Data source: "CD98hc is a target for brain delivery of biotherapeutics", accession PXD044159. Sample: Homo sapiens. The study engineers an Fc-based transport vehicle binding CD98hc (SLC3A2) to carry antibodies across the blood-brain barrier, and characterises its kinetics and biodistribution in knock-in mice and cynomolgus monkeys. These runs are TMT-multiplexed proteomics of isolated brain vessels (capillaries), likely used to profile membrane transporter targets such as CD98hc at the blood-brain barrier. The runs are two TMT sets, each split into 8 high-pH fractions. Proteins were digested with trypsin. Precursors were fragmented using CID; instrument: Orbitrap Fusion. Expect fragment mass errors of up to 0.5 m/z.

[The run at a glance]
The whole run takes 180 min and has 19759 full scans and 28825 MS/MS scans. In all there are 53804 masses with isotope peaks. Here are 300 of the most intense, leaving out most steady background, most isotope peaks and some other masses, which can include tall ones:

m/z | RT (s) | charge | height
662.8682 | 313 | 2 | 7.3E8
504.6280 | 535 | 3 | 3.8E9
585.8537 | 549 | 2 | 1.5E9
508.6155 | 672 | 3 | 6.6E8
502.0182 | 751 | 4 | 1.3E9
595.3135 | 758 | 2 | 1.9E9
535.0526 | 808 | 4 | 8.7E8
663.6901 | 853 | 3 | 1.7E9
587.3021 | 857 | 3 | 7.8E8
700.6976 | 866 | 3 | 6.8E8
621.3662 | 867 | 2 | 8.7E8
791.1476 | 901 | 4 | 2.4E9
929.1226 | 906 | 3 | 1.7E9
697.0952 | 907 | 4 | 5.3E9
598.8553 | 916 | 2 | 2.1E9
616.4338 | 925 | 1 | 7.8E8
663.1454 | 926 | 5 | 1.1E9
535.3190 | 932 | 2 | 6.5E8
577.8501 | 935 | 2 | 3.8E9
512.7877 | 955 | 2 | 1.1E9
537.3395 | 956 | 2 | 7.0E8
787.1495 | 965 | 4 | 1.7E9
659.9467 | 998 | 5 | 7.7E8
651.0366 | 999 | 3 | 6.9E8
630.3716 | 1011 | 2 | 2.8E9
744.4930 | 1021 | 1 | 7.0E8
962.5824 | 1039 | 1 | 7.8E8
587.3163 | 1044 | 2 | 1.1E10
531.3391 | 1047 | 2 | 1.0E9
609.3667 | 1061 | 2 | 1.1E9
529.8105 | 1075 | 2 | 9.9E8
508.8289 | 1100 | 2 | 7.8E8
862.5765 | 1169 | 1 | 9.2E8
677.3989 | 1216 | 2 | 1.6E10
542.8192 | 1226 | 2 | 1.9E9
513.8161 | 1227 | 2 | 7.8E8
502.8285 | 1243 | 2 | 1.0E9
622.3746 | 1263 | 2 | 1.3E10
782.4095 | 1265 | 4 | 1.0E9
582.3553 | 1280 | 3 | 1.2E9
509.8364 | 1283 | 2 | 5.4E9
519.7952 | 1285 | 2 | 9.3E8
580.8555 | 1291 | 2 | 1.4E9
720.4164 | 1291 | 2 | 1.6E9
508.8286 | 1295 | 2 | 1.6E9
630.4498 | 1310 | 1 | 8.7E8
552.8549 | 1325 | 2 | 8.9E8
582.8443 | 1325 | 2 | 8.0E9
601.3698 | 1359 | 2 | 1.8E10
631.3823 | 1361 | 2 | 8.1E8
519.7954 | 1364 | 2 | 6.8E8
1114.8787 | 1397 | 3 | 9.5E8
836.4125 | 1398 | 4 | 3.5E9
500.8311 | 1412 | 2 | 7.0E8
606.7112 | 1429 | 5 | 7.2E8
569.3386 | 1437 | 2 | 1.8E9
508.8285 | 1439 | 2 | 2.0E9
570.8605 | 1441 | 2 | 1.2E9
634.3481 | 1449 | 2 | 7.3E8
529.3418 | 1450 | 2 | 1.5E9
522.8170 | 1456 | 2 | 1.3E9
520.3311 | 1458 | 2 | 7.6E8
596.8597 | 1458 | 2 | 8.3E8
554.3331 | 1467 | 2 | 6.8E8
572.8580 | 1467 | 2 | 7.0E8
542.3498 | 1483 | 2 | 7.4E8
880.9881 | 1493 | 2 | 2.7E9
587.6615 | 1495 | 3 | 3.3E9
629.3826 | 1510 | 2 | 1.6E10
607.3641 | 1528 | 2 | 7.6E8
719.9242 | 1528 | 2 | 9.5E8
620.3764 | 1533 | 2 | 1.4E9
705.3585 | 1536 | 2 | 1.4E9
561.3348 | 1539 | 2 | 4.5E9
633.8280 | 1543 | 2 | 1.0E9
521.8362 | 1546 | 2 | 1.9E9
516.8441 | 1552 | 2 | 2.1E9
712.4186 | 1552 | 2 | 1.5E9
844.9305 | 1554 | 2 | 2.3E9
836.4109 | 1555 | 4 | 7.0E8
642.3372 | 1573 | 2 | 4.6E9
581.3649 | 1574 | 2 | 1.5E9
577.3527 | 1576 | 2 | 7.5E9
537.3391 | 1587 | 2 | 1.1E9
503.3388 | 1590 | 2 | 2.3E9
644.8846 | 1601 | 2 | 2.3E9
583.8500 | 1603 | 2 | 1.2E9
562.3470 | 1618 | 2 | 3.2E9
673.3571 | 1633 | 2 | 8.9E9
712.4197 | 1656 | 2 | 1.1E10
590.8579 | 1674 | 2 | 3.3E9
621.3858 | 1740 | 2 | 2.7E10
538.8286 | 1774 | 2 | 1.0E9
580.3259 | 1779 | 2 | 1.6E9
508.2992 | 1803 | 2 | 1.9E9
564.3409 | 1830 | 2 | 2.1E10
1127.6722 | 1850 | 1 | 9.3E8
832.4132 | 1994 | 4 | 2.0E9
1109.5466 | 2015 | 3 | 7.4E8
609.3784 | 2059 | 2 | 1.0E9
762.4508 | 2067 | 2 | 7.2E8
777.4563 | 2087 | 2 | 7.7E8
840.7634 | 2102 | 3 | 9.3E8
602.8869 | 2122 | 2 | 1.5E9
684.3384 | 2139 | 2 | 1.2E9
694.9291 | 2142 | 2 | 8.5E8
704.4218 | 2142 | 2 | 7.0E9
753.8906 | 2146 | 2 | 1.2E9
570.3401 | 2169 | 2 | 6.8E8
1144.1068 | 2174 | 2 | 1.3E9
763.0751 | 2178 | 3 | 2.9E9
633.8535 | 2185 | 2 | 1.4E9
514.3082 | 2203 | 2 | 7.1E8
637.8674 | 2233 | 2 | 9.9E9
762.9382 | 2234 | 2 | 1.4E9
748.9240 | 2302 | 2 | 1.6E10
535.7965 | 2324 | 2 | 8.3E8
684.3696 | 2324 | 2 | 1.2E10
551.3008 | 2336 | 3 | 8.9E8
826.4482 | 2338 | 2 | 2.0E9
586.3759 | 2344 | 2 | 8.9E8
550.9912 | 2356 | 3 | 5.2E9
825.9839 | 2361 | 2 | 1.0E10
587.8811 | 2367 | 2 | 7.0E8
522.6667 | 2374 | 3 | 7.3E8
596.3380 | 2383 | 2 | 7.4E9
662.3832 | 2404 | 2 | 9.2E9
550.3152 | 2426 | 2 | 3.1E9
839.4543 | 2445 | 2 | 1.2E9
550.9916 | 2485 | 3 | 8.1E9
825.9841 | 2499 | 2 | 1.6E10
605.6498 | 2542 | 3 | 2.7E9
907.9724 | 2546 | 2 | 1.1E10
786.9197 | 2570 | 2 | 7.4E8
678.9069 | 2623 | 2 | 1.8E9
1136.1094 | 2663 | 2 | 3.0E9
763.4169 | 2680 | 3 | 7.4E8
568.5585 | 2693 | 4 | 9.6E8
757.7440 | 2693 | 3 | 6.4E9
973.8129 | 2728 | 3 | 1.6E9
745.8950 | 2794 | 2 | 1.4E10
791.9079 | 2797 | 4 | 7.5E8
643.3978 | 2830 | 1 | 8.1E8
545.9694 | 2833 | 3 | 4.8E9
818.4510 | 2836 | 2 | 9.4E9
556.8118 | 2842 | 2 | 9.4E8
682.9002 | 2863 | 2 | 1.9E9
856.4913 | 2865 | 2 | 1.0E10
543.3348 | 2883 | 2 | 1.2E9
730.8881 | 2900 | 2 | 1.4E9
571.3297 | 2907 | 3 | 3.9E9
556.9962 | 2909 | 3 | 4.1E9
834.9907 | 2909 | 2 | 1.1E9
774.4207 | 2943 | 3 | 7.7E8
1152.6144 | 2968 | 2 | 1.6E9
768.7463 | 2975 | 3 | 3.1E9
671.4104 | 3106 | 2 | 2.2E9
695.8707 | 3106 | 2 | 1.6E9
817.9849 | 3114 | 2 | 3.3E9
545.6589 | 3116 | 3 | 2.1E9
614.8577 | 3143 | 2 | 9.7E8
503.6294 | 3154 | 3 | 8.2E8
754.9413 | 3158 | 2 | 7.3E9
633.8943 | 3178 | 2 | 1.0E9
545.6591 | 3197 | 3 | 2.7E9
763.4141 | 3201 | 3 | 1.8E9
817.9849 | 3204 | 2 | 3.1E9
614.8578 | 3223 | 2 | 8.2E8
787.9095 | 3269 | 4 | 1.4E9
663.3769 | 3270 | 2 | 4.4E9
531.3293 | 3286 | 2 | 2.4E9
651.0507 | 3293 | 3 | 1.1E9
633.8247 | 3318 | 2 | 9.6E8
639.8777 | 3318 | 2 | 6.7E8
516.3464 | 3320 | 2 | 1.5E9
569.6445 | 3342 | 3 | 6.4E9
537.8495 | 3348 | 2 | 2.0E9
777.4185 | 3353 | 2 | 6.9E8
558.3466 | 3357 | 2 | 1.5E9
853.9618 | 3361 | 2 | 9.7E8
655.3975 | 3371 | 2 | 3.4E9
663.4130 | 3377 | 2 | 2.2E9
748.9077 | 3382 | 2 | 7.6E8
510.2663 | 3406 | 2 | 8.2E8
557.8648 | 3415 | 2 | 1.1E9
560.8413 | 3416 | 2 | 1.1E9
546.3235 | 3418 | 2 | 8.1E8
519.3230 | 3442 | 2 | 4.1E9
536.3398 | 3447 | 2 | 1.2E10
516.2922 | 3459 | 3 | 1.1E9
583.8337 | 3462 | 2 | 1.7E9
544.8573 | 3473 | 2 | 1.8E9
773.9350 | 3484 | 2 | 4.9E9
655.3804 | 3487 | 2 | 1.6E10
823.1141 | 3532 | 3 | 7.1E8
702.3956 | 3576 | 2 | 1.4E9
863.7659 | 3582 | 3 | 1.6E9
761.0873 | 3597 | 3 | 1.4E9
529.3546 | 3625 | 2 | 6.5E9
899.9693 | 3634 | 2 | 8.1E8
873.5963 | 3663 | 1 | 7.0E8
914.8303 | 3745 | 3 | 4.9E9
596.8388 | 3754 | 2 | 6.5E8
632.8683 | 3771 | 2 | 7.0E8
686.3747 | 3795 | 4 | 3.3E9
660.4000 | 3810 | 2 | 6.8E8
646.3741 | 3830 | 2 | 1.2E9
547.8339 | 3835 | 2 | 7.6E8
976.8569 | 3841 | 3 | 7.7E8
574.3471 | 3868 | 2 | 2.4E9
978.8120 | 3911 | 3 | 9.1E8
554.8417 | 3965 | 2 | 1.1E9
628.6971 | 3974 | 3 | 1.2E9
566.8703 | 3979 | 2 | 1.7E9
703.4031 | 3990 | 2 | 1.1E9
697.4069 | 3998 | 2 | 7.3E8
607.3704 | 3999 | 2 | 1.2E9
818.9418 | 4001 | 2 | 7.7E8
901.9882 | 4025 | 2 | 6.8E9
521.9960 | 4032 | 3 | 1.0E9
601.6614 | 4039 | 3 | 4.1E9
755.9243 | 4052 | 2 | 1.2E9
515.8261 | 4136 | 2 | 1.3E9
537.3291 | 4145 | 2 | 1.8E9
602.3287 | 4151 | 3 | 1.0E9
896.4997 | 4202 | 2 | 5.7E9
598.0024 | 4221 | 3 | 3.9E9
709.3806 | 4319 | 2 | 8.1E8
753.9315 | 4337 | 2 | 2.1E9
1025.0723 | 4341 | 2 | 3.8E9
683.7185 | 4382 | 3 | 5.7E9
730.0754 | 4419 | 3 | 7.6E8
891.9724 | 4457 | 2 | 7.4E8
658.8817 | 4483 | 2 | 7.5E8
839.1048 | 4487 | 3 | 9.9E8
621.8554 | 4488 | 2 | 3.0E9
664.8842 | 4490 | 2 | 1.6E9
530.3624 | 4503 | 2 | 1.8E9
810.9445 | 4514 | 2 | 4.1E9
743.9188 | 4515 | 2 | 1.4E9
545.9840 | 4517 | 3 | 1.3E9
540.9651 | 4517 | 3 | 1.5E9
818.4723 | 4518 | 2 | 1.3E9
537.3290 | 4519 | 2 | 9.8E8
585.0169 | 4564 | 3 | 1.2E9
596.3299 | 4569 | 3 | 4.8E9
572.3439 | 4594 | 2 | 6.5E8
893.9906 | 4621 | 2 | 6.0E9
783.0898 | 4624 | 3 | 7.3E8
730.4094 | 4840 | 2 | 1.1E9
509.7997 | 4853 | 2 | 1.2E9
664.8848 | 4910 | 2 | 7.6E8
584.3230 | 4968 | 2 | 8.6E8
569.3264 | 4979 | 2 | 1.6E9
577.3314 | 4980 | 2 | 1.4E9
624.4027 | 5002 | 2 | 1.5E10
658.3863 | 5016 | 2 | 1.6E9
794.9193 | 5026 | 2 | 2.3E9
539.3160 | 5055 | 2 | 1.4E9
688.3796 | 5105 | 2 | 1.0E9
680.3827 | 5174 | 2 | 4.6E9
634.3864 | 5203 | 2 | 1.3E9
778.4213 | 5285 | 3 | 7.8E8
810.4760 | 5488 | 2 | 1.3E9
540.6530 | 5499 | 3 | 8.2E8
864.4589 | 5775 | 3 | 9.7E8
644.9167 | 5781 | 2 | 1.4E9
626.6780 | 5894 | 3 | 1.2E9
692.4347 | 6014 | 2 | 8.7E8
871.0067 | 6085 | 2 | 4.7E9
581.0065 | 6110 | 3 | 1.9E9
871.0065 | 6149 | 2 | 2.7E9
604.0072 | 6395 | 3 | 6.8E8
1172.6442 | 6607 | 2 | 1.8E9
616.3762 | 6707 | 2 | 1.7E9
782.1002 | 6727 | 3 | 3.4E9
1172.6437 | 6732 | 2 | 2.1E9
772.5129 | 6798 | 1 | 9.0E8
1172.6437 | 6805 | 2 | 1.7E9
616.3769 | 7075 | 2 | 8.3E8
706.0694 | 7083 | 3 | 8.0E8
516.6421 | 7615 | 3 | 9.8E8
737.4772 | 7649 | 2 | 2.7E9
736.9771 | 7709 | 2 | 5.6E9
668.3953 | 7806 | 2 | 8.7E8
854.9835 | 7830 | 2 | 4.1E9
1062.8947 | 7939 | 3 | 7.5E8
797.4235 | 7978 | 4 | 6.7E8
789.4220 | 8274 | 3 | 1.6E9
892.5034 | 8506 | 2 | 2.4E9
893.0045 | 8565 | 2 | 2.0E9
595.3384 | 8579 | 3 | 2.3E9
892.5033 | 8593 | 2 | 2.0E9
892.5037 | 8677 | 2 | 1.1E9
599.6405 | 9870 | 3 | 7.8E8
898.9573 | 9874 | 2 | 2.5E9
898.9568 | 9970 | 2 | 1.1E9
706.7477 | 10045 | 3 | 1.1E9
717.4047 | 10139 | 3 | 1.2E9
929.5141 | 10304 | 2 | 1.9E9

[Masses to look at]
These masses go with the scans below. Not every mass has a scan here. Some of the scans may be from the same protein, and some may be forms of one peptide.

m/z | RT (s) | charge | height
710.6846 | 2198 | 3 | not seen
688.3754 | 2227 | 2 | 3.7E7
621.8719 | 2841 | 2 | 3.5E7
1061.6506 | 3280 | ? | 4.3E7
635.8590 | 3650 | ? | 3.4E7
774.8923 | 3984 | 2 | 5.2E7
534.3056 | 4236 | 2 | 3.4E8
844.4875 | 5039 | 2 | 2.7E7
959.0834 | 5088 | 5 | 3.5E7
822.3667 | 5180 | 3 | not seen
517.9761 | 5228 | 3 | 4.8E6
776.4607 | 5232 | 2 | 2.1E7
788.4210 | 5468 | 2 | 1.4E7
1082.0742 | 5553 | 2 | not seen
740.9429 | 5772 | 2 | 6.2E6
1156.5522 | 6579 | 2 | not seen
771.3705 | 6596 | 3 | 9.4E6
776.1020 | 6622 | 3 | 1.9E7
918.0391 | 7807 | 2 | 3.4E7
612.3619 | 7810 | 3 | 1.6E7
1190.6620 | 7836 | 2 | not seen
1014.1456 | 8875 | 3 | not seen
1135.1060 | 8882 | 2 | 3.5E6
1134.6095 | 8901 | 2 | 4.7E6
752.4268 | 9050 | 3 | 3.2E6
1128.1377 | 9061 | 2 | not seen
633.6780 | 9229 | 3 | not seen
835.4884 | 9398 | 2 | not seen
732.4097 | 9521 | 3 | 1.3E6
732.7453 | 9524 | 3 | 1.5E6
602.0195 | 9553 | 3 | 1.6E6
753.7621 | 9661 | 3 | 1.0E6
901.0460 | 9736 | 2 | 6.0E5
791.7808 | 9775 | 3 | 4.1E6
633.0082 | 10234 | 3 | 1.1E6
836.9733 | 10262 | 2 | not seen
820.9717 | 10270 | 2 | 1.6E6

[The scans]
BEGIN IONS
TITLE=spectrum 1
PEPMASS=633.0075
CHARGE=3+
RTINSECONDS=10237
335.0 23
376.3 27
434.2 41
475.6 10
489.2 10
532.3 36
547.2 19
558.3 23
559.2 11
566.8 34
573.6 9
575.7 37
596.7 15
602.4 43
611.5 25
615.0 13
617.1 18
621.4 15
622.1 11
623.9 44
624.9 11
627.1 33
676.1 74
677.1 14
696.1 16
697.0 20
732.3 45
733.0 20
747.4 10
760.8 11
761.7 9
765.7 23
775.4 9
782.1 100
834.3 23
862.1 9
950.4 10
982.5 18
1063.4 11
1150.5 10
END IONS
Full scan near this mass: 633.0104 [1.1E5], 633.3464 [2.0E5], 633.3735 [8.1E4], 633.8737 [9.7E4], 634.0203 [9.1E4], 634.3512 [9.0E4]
Explained peaks: 335.0 (y2+); 434.2 (y3+); 547.2 (y4+); 747.4 (y6+); 834.3 (y7+); 558.3 (y10++); 615.0 (y11++); 760.8 (y13++); 950.4 (b6+); 1063.4 (b7+); 532.3 (b7++); 1150.5 (b8+); 575.7 (b8++); 611.5 (b9++); 732.3 (b11++); 782.1 (b12++); 862.1 (b13++); 566.8 (b8-H2O++); 602.4 (b9-H2O++); 676.1 (y5+ or b10++); 627.1 (prec-H2O+++)
Leading candidate: (+229.16)-FYELPALSAEIVC(+57.02)R (prob. 0.99)
From: E3 ubiquitin-protein ligase RNF213 (RNF213, Q63HN8)

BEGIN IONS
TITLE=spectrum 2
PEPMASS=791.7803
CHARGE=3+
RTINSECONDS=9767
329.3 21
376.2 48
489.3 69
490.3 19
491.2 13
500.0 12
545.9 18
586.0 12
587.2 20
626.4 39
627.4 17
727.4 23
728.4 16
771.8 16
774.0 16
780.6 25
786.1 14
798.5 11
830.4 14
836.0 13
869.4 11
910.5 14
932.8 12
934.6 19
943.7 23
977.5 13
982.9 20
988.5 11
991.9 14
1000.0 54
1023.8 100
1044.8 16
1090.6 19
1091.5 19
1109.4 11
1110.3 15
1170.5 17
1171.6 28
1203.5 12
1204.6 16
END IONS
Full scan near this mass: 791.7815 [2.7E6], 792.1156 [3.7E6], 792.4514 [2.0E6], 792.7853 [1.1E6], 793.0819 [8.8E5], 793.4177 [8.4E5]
Explained peaks: 376.2 (y1+); 489.3 (y2+); 626.4 (y3+); 727.4 (y4+); 798.5 (y5+); 869.4 (y6+); 500.0 (y7++); 1170.5 (y9+); 586.0 (y9++); 910.5 (y14++); 329.3 (b1+); 830.4 (b5+); 977.5 (b6+); 1090.6 (b7+); 545.9 (b7++); 1203.5 (b8+); 1000.0 (b16++); 786.1 (prec-H2O+++); 490.3 (y2+ isotope); 627.4 (y3+ isotope)
Leading candidate: (+229.16)-VPEFQFLIGDEAATHLK(+229.16) (prob. 0.99)
From: Mannose-6-phosphate isomerase (MPI, P34949)

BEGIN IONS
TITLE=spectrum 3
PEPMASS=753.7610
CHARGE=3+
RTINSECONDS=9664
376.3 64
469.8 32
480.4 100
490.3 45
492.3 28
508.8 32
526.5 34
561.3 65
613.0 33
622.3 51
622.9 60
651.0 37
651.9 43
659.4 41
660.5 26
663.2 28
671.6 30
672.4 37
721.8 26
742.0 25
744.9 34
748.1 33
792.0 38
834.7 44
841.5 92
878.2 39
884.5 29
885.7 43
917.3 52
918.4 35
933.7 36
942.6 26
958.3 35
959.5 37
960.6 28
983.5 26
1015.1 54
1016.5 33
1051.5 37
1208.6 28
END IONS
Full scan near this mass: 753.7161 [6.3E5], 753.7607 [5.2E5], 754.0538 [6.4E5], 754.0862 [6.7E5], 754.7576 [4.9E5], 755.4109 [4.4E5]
Explained peaks: 376.3 (y1+); 959.5 (y6+); 480.4 (y6++); 1016.5 (y7+); 622.9 (y9++); 672.4 (y10++); 622.3 (b11++); 651.0 (b12++); 878.2 (b16++); 942.6 (b17++); 663.2 (y10-H2O++); 508.8 (b9++ or y7++); 960.6 (y6+ isotope)
Leading candidate: (+229.16)-SAAGLSSLVDLGPPLM(+15.99)EK(+229.16) (prob. 0.90)
From: Sickle tail protein homolog (KIAA1217, Q5T5P2)

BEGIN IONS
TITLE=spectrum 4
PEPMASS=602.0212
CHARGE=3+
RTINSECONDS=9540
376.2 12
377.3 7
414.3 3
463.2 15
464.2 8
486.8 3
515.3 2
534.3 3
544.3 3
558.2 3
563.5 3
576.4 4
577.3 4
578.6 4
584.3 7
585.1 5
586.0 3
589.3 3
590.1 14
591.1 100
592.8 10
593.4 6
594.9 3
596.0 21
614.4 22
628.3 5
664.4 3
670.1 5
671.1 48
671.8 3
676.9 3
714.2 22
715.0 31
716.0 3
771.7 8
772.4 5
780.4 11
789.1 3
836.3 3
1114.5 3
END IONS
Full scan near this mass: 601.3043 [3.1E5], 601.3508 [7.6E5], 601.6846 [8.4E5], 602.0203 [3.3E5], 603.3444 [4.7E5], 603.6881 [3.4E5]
Explained peaks: nothing assigned
Leading candidate: no peptide assigned

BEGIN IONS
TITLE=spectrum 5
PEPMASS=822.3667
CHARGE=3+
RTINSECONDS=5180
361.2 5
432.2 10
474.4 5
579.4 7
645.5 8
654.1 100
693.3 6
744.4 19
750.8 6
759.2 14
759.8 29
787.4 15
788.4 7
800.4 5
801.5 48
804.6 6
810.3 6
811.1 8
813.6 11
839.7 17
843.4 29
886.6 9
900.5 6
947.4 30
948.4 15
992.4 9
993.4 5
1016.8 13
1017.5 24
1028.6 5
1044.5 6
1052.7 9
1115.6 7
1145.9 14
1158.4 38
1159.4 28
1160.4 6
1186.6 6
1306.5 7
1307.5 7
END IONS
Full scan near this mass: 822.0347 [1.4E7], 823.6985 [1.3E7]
Explained peaks: 361.2 (y2+); 432.2 (y3+); 693.3 (y5+); 992.4 (y8+); 1306.5 (y11+); 654.1 (y11++); 759.2 (y13++); 839.7 (y14++); 787.4 (b5+); 947.4 (b6+); 1044.5 (b7+); 1158.4 (b8+); 886.6 (b14++); 1016.8 (b16++); 1052.7 (b17++); 1145.9 (b18++); 813.6 (b13-H2O++); 788.4 (b5+ isotope); 948.4 (b6+ isotope); 993.4 (y8+ isotope); 1159.4 (b8+ isotope); 1307.5 (y11+ isotope)
Leading candidate: (+229.16)-AGDWQC(+57.02)PNPGC(+57.02)GNQNFAWR isolated at M+1 (prob. 0.45); alternatively (+229.16)-AGDWQC(+57.02)PN(+0.98)PGC(+57.02)GNQNFAWR (prob. 0.20); alternatively (+229.16)-AGDWQC(+57.02)PNPGC(+57.02)GNQ(+0.98)NFAWR (prob. 0.10); alternatively (+229.16)-AGDWQC(+57.02)PNPGC(+57.02)GN(+0.98)QNFAWR (prob. 0.10); alternatively another sequence or form (prob. 0.15)
From: RNA-binding protein EWS (EWSR1, Q01844)

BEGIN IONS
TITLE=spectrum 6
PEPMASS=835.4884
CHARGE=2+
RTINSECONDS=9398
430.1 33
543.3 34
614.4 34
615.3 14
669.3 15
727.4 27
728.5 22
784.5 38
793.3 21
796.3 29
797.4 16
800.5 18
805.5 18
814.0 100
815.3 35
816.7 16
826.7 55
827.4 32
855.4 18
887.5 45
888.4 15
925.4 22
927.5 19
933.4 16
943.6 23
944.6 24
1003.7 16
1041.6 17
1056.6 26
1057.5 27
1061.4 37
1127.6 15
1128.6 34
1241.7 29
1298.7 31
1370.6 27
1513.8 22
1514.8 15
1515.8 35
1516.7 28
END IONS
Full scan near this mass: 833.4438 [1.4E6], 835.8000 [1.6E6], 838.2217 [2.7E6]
Explained peaks: 943.6 (y8+); 1056.6 (y9+); 1127.6 (y10+); 430.1 (b2+); 543.3 (b3+); 614.4 (b4+); 727.4 (b5+); 927.5 (b7+); 925.4 (y8-H2O+); 826.7 (prec-H2O++); 827.4 (prec-NH3++); 615.3 (b4+ isotope)
Leading candidate: (+229.16)-AELALSLLQETPR (prob. 0.99)
From: E3 ubiquitin-protein ligase RNF31 (RNF31, Q96EP0)

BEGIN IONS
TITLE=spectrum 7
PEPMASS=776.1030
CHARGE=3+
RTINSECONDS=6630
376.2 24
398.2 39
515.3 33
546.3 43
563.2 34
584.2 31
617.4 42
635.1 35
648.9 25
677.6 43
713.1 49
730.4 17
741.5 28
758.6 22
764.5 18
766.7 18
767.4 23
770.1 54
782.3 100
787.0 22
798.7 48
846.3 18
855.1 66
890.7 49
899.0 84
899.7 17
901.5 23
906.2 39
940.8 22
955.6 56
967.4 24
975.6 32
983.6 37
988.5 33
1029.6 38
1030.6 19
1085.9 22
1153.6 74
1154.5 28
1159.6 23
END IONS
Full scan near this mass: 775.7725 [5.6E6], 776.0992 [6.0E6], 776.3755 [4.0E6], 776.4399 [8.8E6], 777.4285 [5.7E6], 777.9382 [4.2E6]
Explained peaks: 376.2 (y1+); 546.3 (y3+); 617.4 (y4+); 730.4 (y5+); 901.5 (y7+); 1029.6 (y9+); 584.2 (y10++); 906.2 (y16++); 1159.6 (b9+); 648.9 (b10++); 677.6 (b11++); 713.1 (b12++); 741.5 (b13++); 798.7 (b14++); 855.1 (b15++); 890.7 (b16++); 975.6 (b18++); 515.3 (b3+ or y9++); 846.3 (b15-H2O++ or b15-NH3++); 770.1 (prec-H2O+++); 1030.6 (y9+ isotope)
Leading candidate: (+229.16)-IGDLQAFQGHGAGNLAGLK(+229.16) isolated at M+1 (prob. 0.80); alternatively another sequence or form (prob. 0.20)
From: Amino acid transporter heavy chain SLC3A2 (SLC3A2, P08195), if the peptide is right

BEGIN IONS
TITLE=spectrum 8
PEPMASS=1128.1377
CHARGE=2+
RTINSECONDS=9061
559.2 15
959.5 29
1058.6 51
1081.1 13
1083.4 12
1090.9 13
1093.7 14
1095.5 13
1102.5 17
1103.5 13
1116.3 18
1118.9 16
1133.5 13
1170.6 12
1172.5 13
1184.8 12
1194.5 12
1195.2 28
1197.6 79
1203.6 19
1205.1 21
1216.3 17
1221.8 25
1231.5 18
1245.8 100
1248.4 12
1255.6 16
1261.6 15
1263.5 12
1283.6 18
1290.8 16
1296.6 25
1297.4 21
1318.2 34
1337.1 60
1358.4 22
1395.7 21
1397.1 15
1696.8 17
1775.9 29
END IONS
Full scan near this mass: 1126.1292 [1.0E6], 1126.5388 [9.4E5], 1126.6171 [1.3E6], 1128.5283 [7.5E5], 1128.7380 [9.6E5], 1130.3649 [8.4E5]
Explained peaks: 1197.6 (y11+); 1296.6 (y12+); 1395.7 (y13+); 1775.9 (y17+); 959.5 (b7+); 1058.6 (b8+); 1283.6 (b10+); 1696.8 (b14+); 559.2 (y5+ or b3-H2O+); 1118.9 (prec-H2O++)
Leading candidate: (+229.16)-SYPGLLVVPQAVQDSSLPR (prob. 0.90)
From: Myotubularin-related protein 13 (SBF2, Q86WG5)

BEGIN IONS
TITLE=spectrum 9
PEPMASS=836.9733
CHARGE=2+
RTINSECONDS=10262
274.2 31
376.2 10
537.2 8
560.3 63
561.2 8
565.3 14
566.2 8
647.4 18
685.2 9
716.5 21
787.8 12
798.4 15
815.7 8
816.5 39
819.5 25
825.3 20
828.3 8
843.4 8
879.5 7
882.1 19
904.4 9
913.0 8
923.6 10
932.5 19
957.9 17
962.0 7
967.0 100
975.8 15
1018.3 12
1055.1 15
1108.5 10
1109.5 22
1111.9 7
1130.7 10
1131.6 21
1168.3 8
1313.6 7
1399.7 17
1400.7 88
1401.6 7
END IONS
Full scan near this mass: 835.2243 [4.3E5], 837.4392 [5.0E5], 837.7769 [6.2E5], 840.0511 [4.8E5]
Explained peaks: 274.2 (y2+); 1108.5 (y10+); 565.3 (b3+); 904.4 (b6+); 1130.7 (b8+); 1399.7 (b11+); 376.2 (y7-H2O++); 537.2 (a3+)
Leading candidate: (+229.16)-MGFPEIILPGDVR (prob. 0.90)
From: Dedicator of cytokinesis protein 5 (DOCK5, Q9H7D0)

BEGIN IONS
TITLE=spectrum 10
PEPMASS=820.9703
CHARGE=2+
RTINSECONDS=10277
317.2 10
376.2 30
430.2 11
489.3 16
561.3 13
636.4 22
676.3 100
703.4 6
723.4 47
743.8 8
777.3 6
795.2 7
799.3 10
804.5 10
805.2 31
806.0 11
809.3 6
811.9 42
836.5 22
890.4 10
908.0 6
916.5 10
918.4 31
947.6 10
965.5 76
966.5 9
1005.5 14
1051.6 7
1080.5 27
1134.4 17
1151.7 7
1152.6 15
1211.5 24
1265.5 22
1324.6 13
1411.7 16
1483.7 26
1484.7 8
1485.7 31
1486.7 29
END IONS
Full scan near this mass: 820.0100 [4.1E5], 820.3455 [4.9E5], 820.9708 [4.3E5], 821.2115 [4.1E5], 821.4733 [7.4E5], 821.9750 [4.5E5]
Explained peaks: 376.2 (y1+); 489.3 (y2+); 636.4 (y3+); 723.4 (y4+); 836.5 (y5+); 965.5 (y6+); 1080.5 (y7+); 1211.5 (y8+); 1324.6 (y9+); 317.2 (b1+); 430.2 (b2+); 561.3 (b3+); 676.3 (b4+); 805.2 (b5+); 918.4 (b6+); 1005.5 (b7+); 1152.6 (b8+); 1265.5 (b9+); 947.6 (y6-H2O+); 777.3 (a5+); 890.4 (a6+); 811.9 (prec-H2O++); 966.5 (y6+ isotope)
Leading candidate: (+229.16)-SLMDEISFLK(+229.16) (prob. 0.99)
From: Neurofilament light polypeptide (NEFL, P07196)

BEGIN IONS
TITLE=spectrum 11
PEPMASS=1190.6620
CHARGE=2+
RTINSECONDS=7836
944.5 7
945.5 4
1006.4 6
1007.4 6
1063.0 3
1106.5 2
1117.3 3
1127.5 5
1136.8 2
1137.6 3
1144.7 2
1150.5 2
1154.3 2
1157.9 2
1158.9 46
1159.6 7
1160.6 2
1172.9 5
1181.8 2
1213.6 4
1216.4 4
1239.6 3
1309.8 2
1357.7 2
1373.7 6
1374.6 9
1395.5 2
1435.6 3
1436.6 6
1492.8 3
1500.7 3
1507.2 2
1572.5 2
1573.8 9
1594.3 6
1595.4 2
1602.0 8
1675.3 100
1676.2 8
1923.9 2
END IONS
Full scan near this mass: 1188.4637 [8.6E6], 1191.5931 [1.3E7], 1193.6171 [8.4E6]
Explained peaks: 944.5 (y6+); 1373.7 (y10+); 1006.4 (b6+); 1435.6 (b10+); 1573.8 (b11-H2O+); 945.5 (y6+ isotope)
Leading candidate: (+229.16)-NIFWTDSNLDRIEVAK(+229.16) isolated at M+1 (prob. 0.35); alternatively another sequence or form (prob. 0.65)
From: Nidogen-1 (NID1, P14543), if the peptide is right

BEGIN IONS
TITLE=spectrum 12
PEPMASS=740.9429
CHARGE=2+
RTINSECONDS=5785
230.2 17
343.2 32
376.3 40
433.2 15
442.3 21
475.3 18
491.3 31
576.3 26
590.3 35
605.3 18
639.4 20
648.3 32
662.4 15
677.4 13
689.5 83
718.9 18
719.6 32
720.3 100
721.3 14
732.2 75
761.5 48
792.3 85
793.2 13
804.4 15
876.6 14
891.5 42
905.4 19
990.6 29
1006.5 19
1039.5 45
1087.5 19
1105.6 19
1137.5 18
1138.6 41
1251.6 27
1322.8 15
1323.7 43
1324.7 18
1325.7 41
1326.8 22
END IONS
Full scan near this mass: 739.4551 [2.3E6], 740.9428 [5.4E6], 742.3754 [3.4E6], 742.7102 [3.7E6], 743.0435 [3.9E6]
Explained peaks: 376.3 (y1+); 433.2 (y2+); 648.3 (y4+); 761.5 (y5+); 876.6 (y6+); 1039.5 (y7+); 1138.6 (y8+); 343.2 (b1+); 442.3 (b2+); 605.3 (b3+); 720.3 (b4+); 1105.6 (b8+); 1087.5 (b8-H2O+); 732.2 (prec-H2O++); 721.3 (b4+ isotope)
Leading candidate: (+229.16)-LVYDITNGK(+229.16) (prob. 0.99)
From: Ras-related protein Rab-10 (RAB10, P61026)

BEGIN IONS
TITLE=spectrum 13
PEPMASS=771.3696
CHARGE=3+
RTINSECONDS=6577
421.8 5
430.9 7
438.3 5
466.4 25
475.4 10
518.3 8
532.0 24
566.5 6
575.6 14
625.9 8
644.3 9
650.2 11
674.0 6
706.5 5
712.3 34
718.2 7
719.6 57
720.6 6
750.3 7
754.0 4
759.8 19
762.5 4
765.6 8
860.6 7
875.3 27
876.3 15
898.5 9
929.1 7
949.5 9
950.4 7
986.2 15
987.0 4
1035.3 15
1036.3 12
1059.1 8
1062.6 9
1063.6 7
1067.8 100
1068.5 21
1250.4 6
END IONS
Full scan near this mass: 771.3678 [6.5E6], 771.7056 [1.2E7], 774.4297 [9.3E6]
Explained peaks: 650.2 (y5+); 875.3 (y7+); 1035.3 (y8+); 518.3 (y8++); 1250.4 (y10+); 625.9 (y10++); 949.5 (b7+); 475.4 (b7++); 1062.6 (b8+); 532.0 (b8++); 575.6 (b9++); 719.6 (b11++); 929.1 (b15++); 986.2 (b16++); 1067.8 (b17++); 566.5 (b9-H2O++); 765.6 (prec-H2O+++); 876.3 (y7+ isotope); 1036.3 (y8+ isotope); 1063.6 (b8+ isotope)
Leading candidate: (+229.16)-LYGITTALSQC(+57.02)PQGHNYC(+57.02) (prob. 0.99)
From: Nidogen-1 (NID1, P14543)

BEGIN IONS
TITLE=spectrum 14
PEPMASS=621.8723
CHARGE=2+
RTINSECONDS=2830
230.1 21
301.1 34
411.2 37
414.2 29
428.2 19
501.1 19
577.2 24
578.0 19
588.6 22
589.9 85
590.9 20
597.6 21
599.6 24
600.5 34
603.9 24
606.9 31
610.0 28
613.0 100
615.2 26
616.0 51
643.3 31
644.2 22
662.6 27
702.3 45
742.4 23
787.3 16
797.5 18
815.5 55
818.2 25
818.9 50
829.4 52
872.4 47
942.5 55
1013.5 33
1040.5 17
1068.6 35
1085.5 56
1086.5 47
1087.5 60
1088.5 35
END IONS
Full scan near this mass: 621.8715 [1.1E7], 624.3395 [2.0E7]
Explained peaks: 428.2 (y4+); 742.4 (y7+); 829.4 (y8+); 942.5 (y9+); 301.1 (b1+); 414.2 (b2+); 501.1 (b3+); 615.2 (b4+); 702.3 (b5+); 815.5 (b6+); 872.4 (b7+); 1068.6 (b9+); 411.2 (y4-NH3+); 1040.5 (a9+); 613.0 (prec-H2O++)
Leading candidate: (+229.16)-ALSNSIGPVR (prob. 0.99)
From: Nidogen-1 (NID1, P14543)

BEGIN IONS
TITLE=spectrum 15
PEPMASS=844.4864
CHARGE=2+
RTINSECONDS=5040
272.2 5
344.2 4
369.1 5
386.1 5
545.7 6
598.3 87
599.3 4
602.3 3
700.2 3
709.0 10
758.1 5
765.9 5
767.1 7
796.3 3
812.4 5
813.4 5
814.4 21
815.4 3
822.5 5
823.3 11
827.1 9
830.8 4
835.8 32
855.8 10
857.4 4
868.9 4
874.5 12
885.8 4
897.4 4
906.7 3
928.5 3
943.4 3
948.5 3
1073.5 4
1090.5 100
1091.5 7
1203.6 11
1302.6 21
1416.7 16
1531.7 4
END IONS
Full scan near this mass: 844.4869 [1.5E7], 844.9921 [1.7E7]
Explained peaks: 272.2 (y2+); 598.3 (y5+); 814.4 (y7+); 943.4 (y8+); 1090.5 (y9+); 1203.6 (y10+); 1302.6 (y11+); 874.5 (b5+); 1416.7 (b10+); 709.0 (b10++); 369.1 (y3-NH3+); 796.3 (y7-H2O+); 857.4 (b5-NH3+); 835.8 (prec-H2O++); 599.3 (y5+ isotope); 815.4 (y7+ isotope); 1091.5 (y9+ isotope)
Leading candidate: (+229.16)-RVLFETDLVNPR (prob. 0.99)
From: Nidogen-1 (NID1, P14543)

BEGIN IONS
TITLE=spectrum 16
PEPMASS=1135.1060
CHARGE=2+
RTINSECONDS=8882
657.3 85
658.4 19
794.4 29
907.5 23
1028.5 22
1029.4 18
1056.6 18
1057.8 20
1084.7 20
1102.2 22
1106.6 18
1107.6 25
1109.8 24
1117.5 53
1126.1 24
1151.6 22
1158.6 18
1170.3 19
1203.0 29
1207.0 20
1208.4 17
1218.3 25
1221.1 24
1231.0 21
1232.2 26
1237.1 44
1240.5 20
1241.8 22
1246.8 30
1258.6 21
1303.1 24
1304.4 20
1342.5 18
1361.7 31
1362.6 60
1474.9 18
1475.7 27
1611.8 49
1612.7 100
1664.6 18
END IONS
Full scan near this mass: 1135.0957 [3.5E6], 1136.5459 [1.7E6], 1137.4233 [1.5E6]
Explained peaks: 1028.5 (y7+); 1361.7 (y10+); 1611.8 (y12+); 657.3 (b4+); 794.4 (b5+); 907.5 (b6+); 1240.5 (b9+); 658.4 (b4+ isotope); 1029.4 (y7+ isotope)
Leading candidate: (+229.16)-QLADHLGFEFFEASAK(+229.16) isolated at M+1 (prob. 0.50); alternatively another sequence or form (prob. 0.50)
From: Ras-related protein Rab-3A (RAB3A, P20336), if the peptide is right

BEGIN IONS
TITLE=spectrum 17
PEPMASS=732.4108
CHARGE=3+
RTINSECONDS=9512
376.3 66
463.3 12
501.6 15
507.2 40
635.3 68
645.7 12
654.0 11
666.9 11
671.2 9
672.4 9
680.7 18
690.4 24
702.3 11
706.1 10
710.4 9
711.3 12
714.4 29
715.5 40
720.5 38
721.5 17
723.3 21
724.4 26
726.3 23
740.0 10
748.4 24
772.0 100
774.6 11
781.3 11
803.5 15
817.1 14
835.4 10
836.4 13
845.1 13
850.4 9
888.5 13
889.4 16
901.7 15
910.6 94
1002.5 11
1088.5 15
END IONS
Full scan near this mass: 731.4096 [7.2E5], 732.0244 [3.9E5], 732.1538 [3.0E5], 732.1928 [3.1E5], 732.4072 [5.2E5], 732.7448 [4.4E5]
Explained peaks: 376.3 (y1+); 507.2 (y2+); 635.3 (y3+); 748.4 (y4+); 835.4 (y5+); 654.0 (y9++); 690.4 (b4+); 889.4 (b6+); 1002.5 (b7+); 724.4 (b11++); 910.6 (b14++); 672.4 (b4-H2O+); 715.5 (b11-H2O++); 772.0 (b12-H2O++)
Leading candidate: (+229.16)-IFTVAQLEDNSIQMK(+229.16) (prob. 0.99)
From: Solute carrier family 12 member 6 (SLC12A6, Q9UHW9)

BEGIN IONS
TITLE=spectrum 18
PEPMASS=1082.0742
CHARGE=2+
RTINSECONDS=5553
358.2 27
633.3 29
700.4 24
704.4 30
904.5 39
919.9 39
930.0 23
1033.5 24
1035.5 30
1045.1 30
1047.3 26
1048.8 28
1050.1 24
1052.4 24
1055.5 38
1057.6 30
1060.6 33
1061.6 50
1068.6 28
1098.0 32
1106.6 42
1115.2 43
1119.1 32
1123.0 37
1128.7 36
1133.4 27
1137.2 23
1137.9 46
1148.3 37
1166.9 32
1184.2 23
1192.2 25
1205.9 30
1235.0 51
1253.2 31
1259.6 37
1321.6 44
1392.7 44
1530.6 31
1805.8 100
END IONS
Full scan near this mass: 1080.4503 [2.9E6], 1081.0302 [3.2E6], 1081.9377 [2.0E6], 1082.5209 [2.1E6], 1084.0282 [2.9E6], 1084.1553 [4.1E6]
Explained peaks: 633.3 (y4+); 704.4 (y5+); 904.5 (y7+); 1035.5 (y8+); 1106.6 (y9+); 1235.0 (y11+); 1321.6 (y12+); 1392.7 (y13+); 1805.8 (y17+); 358.2 (b1+); 700.4 (b4+); 1057.6 (b9+); 1128.7 (b10+); 1259.6 (b11+); 1530.6 (b14+)
Leading candidate: (+229.16)-QPMNAASGAAMSLAGAEK(+229.16) (prob. 0.99)
From: Amino acid transporter heavy chain SLC3A2 (SLC3A2, P08195)

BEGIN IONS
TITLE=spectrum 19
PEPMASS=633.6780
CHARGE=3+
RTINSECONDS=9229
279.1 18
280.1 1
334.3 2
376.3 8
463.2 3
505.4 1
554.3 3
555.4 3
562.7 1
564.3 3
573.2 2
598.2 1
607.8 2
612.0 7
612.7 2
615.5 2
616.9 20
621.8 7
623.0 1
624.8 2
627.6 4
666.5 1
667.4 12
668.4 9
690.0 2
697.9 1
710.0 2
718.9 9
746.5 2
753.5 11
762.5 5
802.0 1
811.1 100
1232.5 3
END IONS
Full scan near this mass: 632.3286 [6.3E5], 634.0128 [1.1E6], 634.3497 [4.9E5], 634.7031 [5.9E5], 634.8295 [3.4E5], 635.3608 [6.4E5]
Explained peaks: 279.1 (y2+); 1232.5 (y11+); 616.9 (y11++); 554.3 (b3+); 667.4 (b4+); 621.8 (b10++); 811.1 (b13++); 607.8 (y11-H2O++); 627.6 (prec-H2O+++)
Leading candidate: (+229.16)-VPQIPFGSSVHIEPY (prob. 0.90)
From: Nidogen-1 (NID1, P14543)

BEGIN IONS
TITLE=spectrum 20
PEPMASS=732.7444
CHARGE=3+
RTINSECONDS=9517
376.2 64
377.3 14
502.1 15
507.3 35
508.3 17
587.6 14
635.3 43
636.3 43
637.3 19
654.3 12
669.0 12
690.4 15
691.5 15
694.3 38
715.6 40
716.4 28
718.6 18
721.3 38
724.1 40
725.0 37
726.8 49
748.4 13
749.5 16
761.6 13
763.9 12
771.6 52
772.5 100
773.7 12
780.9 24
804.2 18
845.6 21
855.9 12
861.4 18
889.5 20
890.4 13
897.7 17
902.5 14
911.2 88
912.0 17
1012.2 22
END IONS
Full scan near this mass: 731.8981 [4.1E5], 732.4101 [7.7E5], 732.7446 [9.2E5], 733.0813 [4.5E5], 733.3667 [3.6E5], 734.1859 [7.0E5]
Explained peaks: 376.2 (y1+); 507.3 (y2+); 635.3 (y3+); 748.4 (y4+); 654.3 (y9++); 690.4 (b4+); 761.6 (b5+); 889.5 (b6+); 502.1 (b7++); 780.9 (b12++); 715.6 (b11-H2O++); 377.3 (y1+ isotope); 890.4 (b6+ isotope)
Leading candidate: (+229.16)-IFTVAQLEDNSIQMK(+229.16) isolated at M+1 (prob. 0.40); alternatively (+229.16)-IFTVAQLEDNSIQ(+0.98)MK(+229.16) (prob. 0.30); alternatively (+229.16)-IFTVAQLEDN(+0.98)SIQMK(+229.16) (prob. 0.15); alternatively another sequence or form (prob. 0.15)
From: Solute carrier family 12 member 6 (SLC12A6, Q9UHW9)

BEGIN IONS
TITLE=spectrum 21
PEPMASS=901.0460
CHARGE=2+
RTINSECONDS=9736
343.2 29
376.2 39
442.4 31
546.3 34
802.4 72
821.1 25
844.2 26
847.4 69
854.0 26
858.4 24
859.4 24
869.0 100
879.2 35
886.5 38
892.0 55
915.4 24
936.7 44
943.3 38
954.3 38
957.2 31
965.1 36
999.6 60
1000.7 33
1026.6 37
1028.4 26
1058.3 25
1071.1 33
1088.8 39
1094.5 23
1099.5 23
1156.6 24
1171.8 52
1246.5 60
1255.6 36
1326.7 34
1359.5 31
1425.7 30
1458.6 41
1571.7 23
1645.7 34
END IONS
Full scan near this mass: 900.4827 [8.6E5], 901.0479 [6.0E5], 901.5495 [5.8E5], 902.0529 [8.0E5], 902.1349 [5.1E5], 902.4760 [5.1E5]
Explained peaks: 376.2 (y1+); 546.3 (y3+); 886.5 (y6+); 999.6 (y7+); 1171.8 (y9+); 802.4 (b6+); 915.4 (b7+); 1028.4 (b8+); 1156.6 (b9+); 1255.6 (b10+); 1326.7 (b11+); 1425.7 (b12+); 892.0 (prec-H2O++); 1000.7 (y7+ isotope)
Leading candidate: (+229.16)-SEALGDILQVAVK(+229.16) (prob. 0.99)
From: Carnosine synthase 1 (CARNS1, A5YM72)

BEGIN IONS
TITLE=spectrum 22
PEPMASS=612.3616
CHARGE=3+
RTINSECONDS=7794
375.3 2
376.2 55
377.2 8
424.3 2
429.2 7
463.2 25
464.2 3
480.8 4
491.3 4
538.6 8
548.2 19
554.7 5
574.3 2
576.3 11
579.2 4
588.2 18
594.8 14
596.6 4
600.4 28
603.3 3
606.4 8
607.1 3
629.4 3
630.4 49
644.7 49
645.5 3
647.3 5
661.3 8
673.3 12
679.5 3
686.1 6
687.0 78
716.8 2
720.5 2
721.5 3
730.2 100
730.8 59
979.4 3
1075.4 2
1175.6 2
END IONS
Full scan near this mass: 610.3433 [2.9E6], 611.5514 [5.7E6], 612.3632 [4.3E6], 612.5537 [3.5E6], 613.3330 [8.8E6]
Explained peaks: 376.2 (y1+); 463.2 (y2+); 576.3 (y3+); 647.3 (y4+); 673.3 (y11++); 377.2 (b1+); 491.3 (b2+); 424.3 (b6++); 480.8 (b7++); 1075.4 (b8+); 538.6 (b8++); 594.8 (b9++); 630.4 (b10++); 687.0 (b11++); 730.8 (b12++); 429.2 (y6-H2O++); 464.2 (y2+ isotope)
Leading candidate: (+229.16)-M(+15.99)NSVVALDLAISK(+229.16) (prob. 0.99)
From: Nidogen-1 (NID1, P14543)

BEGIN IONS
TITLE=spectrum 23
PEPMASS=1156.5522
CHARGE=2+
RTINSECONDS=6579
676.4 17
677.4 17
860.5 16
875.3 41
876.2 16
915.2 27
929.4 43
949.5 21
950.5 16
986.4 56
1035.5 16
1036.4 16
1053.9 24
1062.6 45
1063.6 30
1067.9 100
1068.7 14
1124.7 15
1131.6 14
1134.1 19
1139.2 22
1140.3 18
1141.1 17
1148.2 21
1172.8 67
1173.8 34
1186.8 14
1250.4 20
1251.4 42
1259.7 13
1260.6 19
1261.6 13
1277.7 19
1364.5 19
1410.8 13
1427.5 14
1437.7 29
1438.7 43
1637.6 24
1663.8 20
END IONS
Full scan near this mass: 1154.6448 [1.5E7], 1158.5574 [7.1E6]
Same neutral mass as scan 13, at another charge and at about the same time. The peaks in common include scan 13's b7+, b8+, y7+, y8+ and y10+.
Explained peaks: 875.3 (y7+); 1035.5 (y8+); 1250.4 (y10+); 676.4 (b4+); 949.5 (b7+); 1062.6 (b8+); 1277.7 (b10+); 1437.7 (b11+); 860.5 (b6-H2O+); 1131.6 (b9-H2O+); 1259.7 (b10-H2O+); 1260.6 (b10-NH3+); 876.2 (y7+ isotope); 950.5 (b7+ isotope); 1063.6 (b8+ isotope); 1261.6 (b10-NH3+ isotope)
Leading candidate: (+229.16)-LYGITTALSQC(+57.02)PQGHNYC(+57.02) (prob. 0.90)
From: Nidogen-1 (NID1, P14543)

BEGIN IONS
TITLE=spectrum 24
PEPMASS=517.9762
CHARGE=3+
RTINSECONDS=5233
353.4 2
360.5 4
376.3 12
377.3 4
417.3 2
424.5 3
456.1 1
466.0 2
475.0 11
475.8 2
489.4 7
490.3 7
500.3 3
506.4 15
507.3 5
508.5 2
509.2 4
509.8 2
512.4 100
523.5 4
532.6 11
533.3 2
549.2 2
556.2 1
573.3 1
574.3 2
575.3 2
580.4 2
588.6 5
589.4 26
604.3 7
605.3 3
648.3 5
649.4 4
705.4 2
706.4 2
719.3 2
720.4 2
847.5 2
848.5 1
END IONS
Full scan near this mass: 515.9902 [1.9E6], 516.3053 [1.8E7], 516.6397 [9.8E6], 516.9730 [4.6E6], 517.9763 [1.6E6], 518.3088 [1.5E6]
Explained peaks: 376.3 (y1+); 489.4 (y2+); 604.3 (y3+); 705.4 (y4+); 648.3 (b4+); 847.5 (b6+); 424.5 (b6++); 475.0 (b7++); 532.6 (b8++); 512.4 (prec-H2O+++); 605.3 (y3+ isotope)
Leading candidate: (+229.16)-FTAVAQTDLK(+229.16) (prob. 0.99)
From: Glia-derived nexin (SERPINE2, P07093)

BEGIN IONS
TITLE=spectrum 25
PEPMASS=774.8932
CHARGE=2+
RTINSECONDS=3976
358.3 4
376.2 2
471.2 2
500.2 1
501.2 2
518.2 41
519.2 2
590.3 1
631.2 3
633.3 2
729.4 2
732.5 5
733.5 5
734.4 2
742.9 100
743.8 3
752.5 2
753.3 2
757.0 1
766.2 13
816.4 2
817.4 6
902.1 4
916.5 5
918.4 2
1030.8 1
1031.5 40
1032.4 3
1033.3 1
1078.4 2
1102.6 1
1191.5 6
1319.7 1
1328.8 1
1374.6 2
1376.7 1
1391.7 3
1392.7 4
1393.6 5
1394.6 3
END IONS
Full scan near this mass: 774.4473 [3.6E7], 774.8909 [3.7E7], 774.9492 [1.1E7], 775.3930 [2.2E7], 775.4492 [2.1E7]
Explained peaks: 518.2 (y5+); 732.5 (y7+); 918.4 (y8+); 1078.4 (y9+); 1191.5 (y10+); 358.3 (b1+); 471.2 (b2+); 631.2 (b3+); 817.4 (b4+); 916.5 (b5+); 1031.5 (b6+); 1102.6 (b7+); 1374.6 (b10+); 500.2 (y5-H2O+); 766.2 (prec-H2O++); 519.2 (y5+ isotope); 1032.4 (b6+ isotope)
Leading candidate: (+229.16)-QLC(+57.02)WVDAGTNR (prob. 0.99)
From: Nidogen-1 (NID1, P14543)

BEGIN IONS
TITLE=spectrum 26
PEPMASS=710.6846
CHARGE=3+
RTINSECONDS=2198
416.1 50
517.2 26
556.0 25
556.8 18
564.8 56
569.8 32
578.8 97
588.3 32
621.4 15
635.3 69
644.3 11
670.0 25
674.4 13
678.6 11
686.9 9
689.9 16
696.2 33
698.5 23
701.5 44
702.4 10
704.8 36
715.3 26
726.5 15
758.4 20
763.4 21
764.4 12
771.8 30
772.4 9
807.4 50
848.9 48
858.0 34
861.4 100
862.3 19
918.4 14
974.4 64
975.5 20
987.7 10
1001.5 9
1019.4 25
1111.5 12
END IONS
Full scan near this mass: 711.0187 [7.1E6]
Explained peaks: 416.1 (y4+); 517.2 (y5+); 588.3 (y6+); 861.4 (y8+); 974.4 (y9+); 1111.5 (y10+); 686.9 (y12++); 644.3 (b4+); 758.4 (b6+); 918.4 (b7+); 1019.4 (b8+); 578.8 (b9++); 635.3 (b10++); 771.8 (b12++); 807.4 (b13++); 1001.5 (b8-H2O+); 569.8 (b9-H2O++); 701.5 (y7+ or b5+); 715.3 (y13++ or b11++); 848.9 (b14-H2O++ or y16-H2O++); 858.0 (y16++ or b14++); 704.8 (prec-H2O+++); 862.3 (y8+ isotope); 975.5 (y9+ isotope)
Leading candidate: (+229.16)-SVNNGGC(+57.02)THLC(+57.02)LATPGSR (prob. 0.99)
From: Nidogen-1 (NID1, P14543)

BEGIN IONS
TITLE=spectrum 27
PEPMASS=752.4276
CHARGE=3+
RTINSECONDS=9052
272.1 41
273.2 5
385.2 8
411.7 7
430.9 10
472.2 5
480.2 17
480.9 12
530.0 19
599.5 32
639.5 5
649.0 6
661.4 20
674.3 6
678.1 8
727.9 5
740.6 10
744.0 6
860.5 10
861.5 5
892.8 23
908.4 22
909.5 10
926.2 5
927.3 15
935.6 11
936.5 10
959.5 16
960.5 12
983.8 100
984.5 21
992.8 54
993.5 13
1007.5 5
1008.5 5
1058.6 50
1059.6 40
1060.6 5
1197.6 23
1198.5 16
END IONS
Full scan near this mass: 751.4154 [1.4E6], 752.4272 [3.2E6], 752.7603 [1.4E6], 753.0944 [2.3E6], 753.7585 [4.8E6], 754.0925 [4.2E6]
Same neutral mass as scan 8, at another charge and at about the same time. The peaks in common include that scan's b7+, b8+ and y11+.
Explained peaks: 272.1 (y2+); 385.2 (y3+); 472.2 (y4+); 674.3 (y6+); 1197.6 (y11+); 599.5 (y11++); 649.0 (y12++); 480.2 (b2+); 860.5 (b6+); 430.9 (b6++); 959.5 (b7+); 1058.6 (b8+); 530.0 (b8++); 678.1 (b11++); 727.9 (b12++); 892.8 (b15++); 992.8 (b17++); 983.8 (b17-H2O++); 861.5 (b6+ isotope); 960.5 (b7+ isotope); 1059.6 (b8+ isotope); 1198.5 (y11+ isotope)
Leading candidate: (+229.16)-SYPGLLVVPQAVQDSSLPR (prob. 0.90)
From: Myotubularin-related protein 13 (SBF2, Q86WG5)

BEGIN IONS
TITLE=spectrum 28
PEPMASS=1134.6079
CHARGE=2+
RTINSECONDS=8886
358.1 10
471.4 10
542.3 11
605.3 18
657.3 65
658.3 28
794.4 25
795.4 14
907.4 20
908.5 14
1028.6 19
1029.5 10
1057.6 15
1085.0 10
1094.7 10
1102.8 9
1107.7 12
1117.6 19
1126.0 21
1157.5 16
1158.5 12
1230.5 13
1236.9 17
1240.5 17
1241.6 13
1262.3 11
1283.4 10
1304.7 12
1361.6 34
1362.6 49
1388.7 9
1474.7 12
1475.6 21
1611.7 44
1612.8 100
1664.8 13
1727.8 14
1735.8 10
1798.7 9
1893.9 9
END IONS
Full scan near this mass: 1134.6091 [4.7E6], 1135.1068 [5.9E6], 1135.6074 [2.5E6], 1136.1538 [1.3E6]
Explained peaks: 605.3 (y4+); 1028.6 (y7+); 1157.5 (y8+); 1304.7 (y9+); 1361.6 (y10+); 1474.7 (y11+); 1611.7 (y12+); 358.1 (b1+); 471.4 (b2+); 542.3 (b3+); 657.3 (b4+); 794.4 (b5+); 907.4 (b6+); 1240.5 (b9+); 1893.9 (y15-NH3+); 658.3 (b4+ isotope); 795.4 (b5+ isotope); 908.5 (b6+ isotope); 1029.5 (y7+ isotope); 1158.5 (y8+ isotope); 1241.6 (b9+ isotope)
Leading candidate: (+229.16)-QLADHLGFEFFEASAK(+229.16) (prob. 0.99)
From: Ras-related protein Rab-3A (RAB3A, P20336)

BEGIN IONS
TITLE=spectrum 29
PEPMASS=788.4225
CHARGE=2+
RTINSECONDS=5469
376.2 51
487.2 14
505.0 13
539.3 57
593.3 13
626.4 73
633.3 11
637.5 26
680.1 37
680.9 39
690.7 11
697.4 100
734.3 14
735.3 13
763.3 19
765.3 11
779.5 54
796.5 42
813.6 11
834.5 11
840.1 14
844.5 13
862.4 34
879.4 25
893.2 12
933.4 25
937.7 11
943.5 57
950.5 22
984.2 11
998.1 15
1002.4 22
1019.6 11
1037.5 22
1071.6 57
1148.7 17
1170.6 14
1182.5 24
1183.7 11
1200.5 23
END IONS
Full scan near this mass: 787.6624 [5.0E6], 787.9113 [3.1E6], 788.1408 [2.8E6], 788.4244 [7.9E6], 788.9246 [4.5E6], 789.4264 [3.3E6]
Explained peaks: 376.2 (y1+); 539.3 (y2+); 626.4 (y3+); 697.4 (y4+); 796.5 (y5+); 943.5 (y6+); 1071.6 (y7+); 1170.6 (y8+); 633.3 (b6+); 879.4 (b8+); 950.5 (b9+); 1037.5 (b10+); 1200.5 (b11+); 487.2 (b5-H2O+); 763.3 (b7-NH3+); 933.4 (b9-NH3+); 1182.5 (b11-H2O+); 779.5 (prec-H2O++); 1183.7 (b11-H2O+ isotope)
Leading candidate: NFGSVQFVASYK(+229.16) (prob. 0.99)
From: Lactadherin (MFGE8, Q08431)

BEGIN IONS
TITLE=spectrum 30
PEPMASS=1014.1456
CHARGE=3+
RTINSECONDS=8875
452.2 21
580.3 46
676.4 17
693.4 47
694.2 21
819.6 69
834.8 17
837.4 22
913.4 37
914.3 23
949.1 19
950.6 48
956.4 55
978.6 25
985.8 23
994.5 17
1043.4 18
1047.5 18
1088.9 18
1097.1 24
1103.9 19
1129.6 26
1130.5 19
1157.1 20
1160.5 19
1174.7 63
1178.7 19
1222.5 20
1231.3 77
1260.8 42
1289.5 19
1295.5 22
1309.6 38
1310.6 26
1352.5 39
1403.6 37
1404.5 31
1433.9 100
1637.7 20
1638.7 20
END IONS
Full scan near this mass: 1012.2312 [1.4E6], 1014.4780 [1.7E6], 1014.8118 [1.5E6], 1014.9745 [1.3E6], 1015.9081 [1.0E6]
Explained peaks: 452.2 (y3+); 580.3 (y4+); 693.4 (y5+); 913.4 (y7+); 1129.6 (y9+); 1289.5 (y10+); 1403.6 (y11+); 676.4 (b4+); 950.6 (b6+); 1047.5 (b7+); 1309.6 (b9+); 1637.7 (b12+); 819.6 (b12++); 956.4 (b14++); 1174.7 (b18++); 1231.3 (b19++); 1295.5 (b20++); 1352.5 (b21++); 1433.9 (b22++); 694.2 (y5+ isotope); 914.3 (y7+ isotope); 1130.5 (y9+ isotope); 1310.6 (b9+ isotope); 1404.5 (y11+ isotope); 1638.7 (b12+ isotope)
Leading candidate: (+229.16)-FLSVC(+57.02)NPDFSQINC(+57.02)SEGYIQNYR (prob. 0.99)
From: Phospholipid phosphatase 3 (PLPP3, O14495)

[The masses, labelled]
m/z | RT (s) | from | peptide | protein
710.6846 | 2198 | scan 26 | (+229.16)-SVNNGGC(+57.02)THLC(+57.02)LATPGSR | NID1
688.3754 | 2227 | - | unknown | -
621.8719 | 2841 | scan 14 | (+229.16)-ALSNSIGPVR | NID1
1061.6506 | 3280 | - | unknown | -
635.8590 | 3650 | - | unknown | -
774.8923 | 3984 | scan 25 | (+229.16)-QLC(+57.02)WVDAGTNR | NID1
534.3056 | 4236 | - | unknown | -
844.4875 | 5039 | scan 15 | (+229.16)-RVLFETDLVNPR | NID1
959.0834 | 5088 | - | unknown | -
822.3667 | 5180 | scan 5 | (+229.16)-AGDWQC(+57.02)PNPGC(+57.02)GNQNFAWR isolated at M+1 (modification uncertain) | EWSR1
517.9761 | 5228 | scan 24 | (+229.16)-FTAVAQTDLK(+229.16) | SERPINE2
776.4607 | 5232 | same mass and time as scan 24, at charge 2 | (+229.16)-FTAVAQTDLK(+229.16) | SERPINE2
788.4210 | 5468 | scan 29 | NFGSVQFVASYK(+229.16) | MFGE8
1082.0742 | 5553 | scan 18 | (+229.16)-QPMNAASGAAMSLAGAEK(+229.16) | SLC3A2
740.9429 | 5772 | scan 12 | (+229.16)-LVYDITNGK(+229.16) | RAB10
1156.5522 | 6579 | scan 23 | (+229.16)-LYGITTALSQC(+57.02)PQGHNYC(+57.02) | NID1
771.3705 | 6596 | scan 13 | (+229.16)-LYGITTALSQC(+57.02)PQGHNYC(+57.02) | NID1
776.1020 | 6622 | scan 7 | (+229.16)-IGDLQAFQGHGAGNLAGLK(+229.16) isolated at M+1 (uncertain) | SLC3A2, if the peptide is right
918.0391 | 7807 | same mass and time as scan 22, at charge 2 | (+229.16)-M(+15.99)NSVVALDLAISK(+229.16) | NID1
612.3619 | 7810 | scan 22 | (+229.16)-M(+15.99)NSVVALDLAISK(+229.16) | NID1
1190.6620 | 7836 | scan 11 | (+229.16)-NIFWTDSNLDRIEVAK(+229.16) isolated at M+1 (only a guess) | NID1, if the peptide is right
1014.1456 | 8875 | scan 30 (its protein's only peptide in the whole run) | (+229.16)-FLSVC(+57.02)NPDFSQINC(+57.02)SEGYIQNYR | PLPP3 (rests on one peptide)
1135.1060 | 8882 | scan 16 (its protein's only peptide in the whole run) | (+229.16)-QLADHLGFEFFEASAK(+229.16) isolated at M+1 (uncertain) | RAB3A, if the peptide is right (rests on one peptide)
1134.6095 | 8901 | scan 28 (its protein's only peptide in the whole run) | (+229.16)-QLADHLGFEFFEASAK(+229.16) | RAB3A (rests on one peptide)
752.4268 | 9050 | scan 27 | (+229.16)-SYPGLLVVPQAVQDSSLPR | SBF2
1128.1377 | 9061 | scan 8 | (+229.16)-SYPGLLVVPQAVQDSSLPR | SBF2
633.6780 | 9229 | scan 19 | (+229.16)-VPQIPFGSSVHIEPY | NID1
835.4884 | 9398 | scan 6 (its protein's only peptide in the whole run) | (+229.16)-AELALSLLQETPR | RNF31 (rests on one peptide)
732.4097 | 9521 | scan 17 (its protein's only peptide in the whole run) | (+229.16)-IFTVAQLEDNSIQMK(+229.16) | SLC12A6 (rests on one peptide)
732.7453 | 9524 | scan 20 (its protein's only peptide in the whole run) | (+229.16)-IFTVAQLEDNSIQMK(+229.16) isolated at M+1 (modification uncertain) | SLC12A6 (rests on one peptide)
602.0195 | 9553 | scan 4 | unknown | -
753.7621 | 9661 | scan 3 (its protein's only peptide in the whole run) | (+229.16)-SAAGLSSLVDLGPPLM(+15.99)EK(+229.16) | KIAA1217 (rests on one peptide)
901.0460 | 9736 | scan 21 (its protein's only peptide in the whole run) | (+229.16)-SEALGDILQVAVK(+229.16) | CARNS1 (rests on one peptide)
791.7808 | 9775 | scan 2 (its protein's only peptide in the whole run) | (+229.16)-VPEFQFLIGDEAATHLK(+229.16) | MPI (rests on one peptide)
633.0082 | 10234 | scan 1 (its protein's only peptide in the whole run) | (+229.16)-FYELPALSAEIVC(+57.02)R | RNF213 (rests on one peptide)
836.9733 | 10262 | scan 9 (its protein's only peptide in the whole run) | (+229.16)-MGFPEIILPGDVR | DOCK5 (rests on one peptide)
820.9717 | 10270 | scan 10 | (+229.16)-SLMDEISFLK(+229.16) | NEFL

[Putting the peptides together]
- Scans 13, 14, 15, 19, 22, 23, 25 and 26: 7 peptides of Nidogen-1 (NID1, P14543). These scans cover residues 556-570, 652-661, 1056-1067, 1122-1132, 1170-1182 and 1195-1230 of its 1247 residues. Scan 11 may belong here too.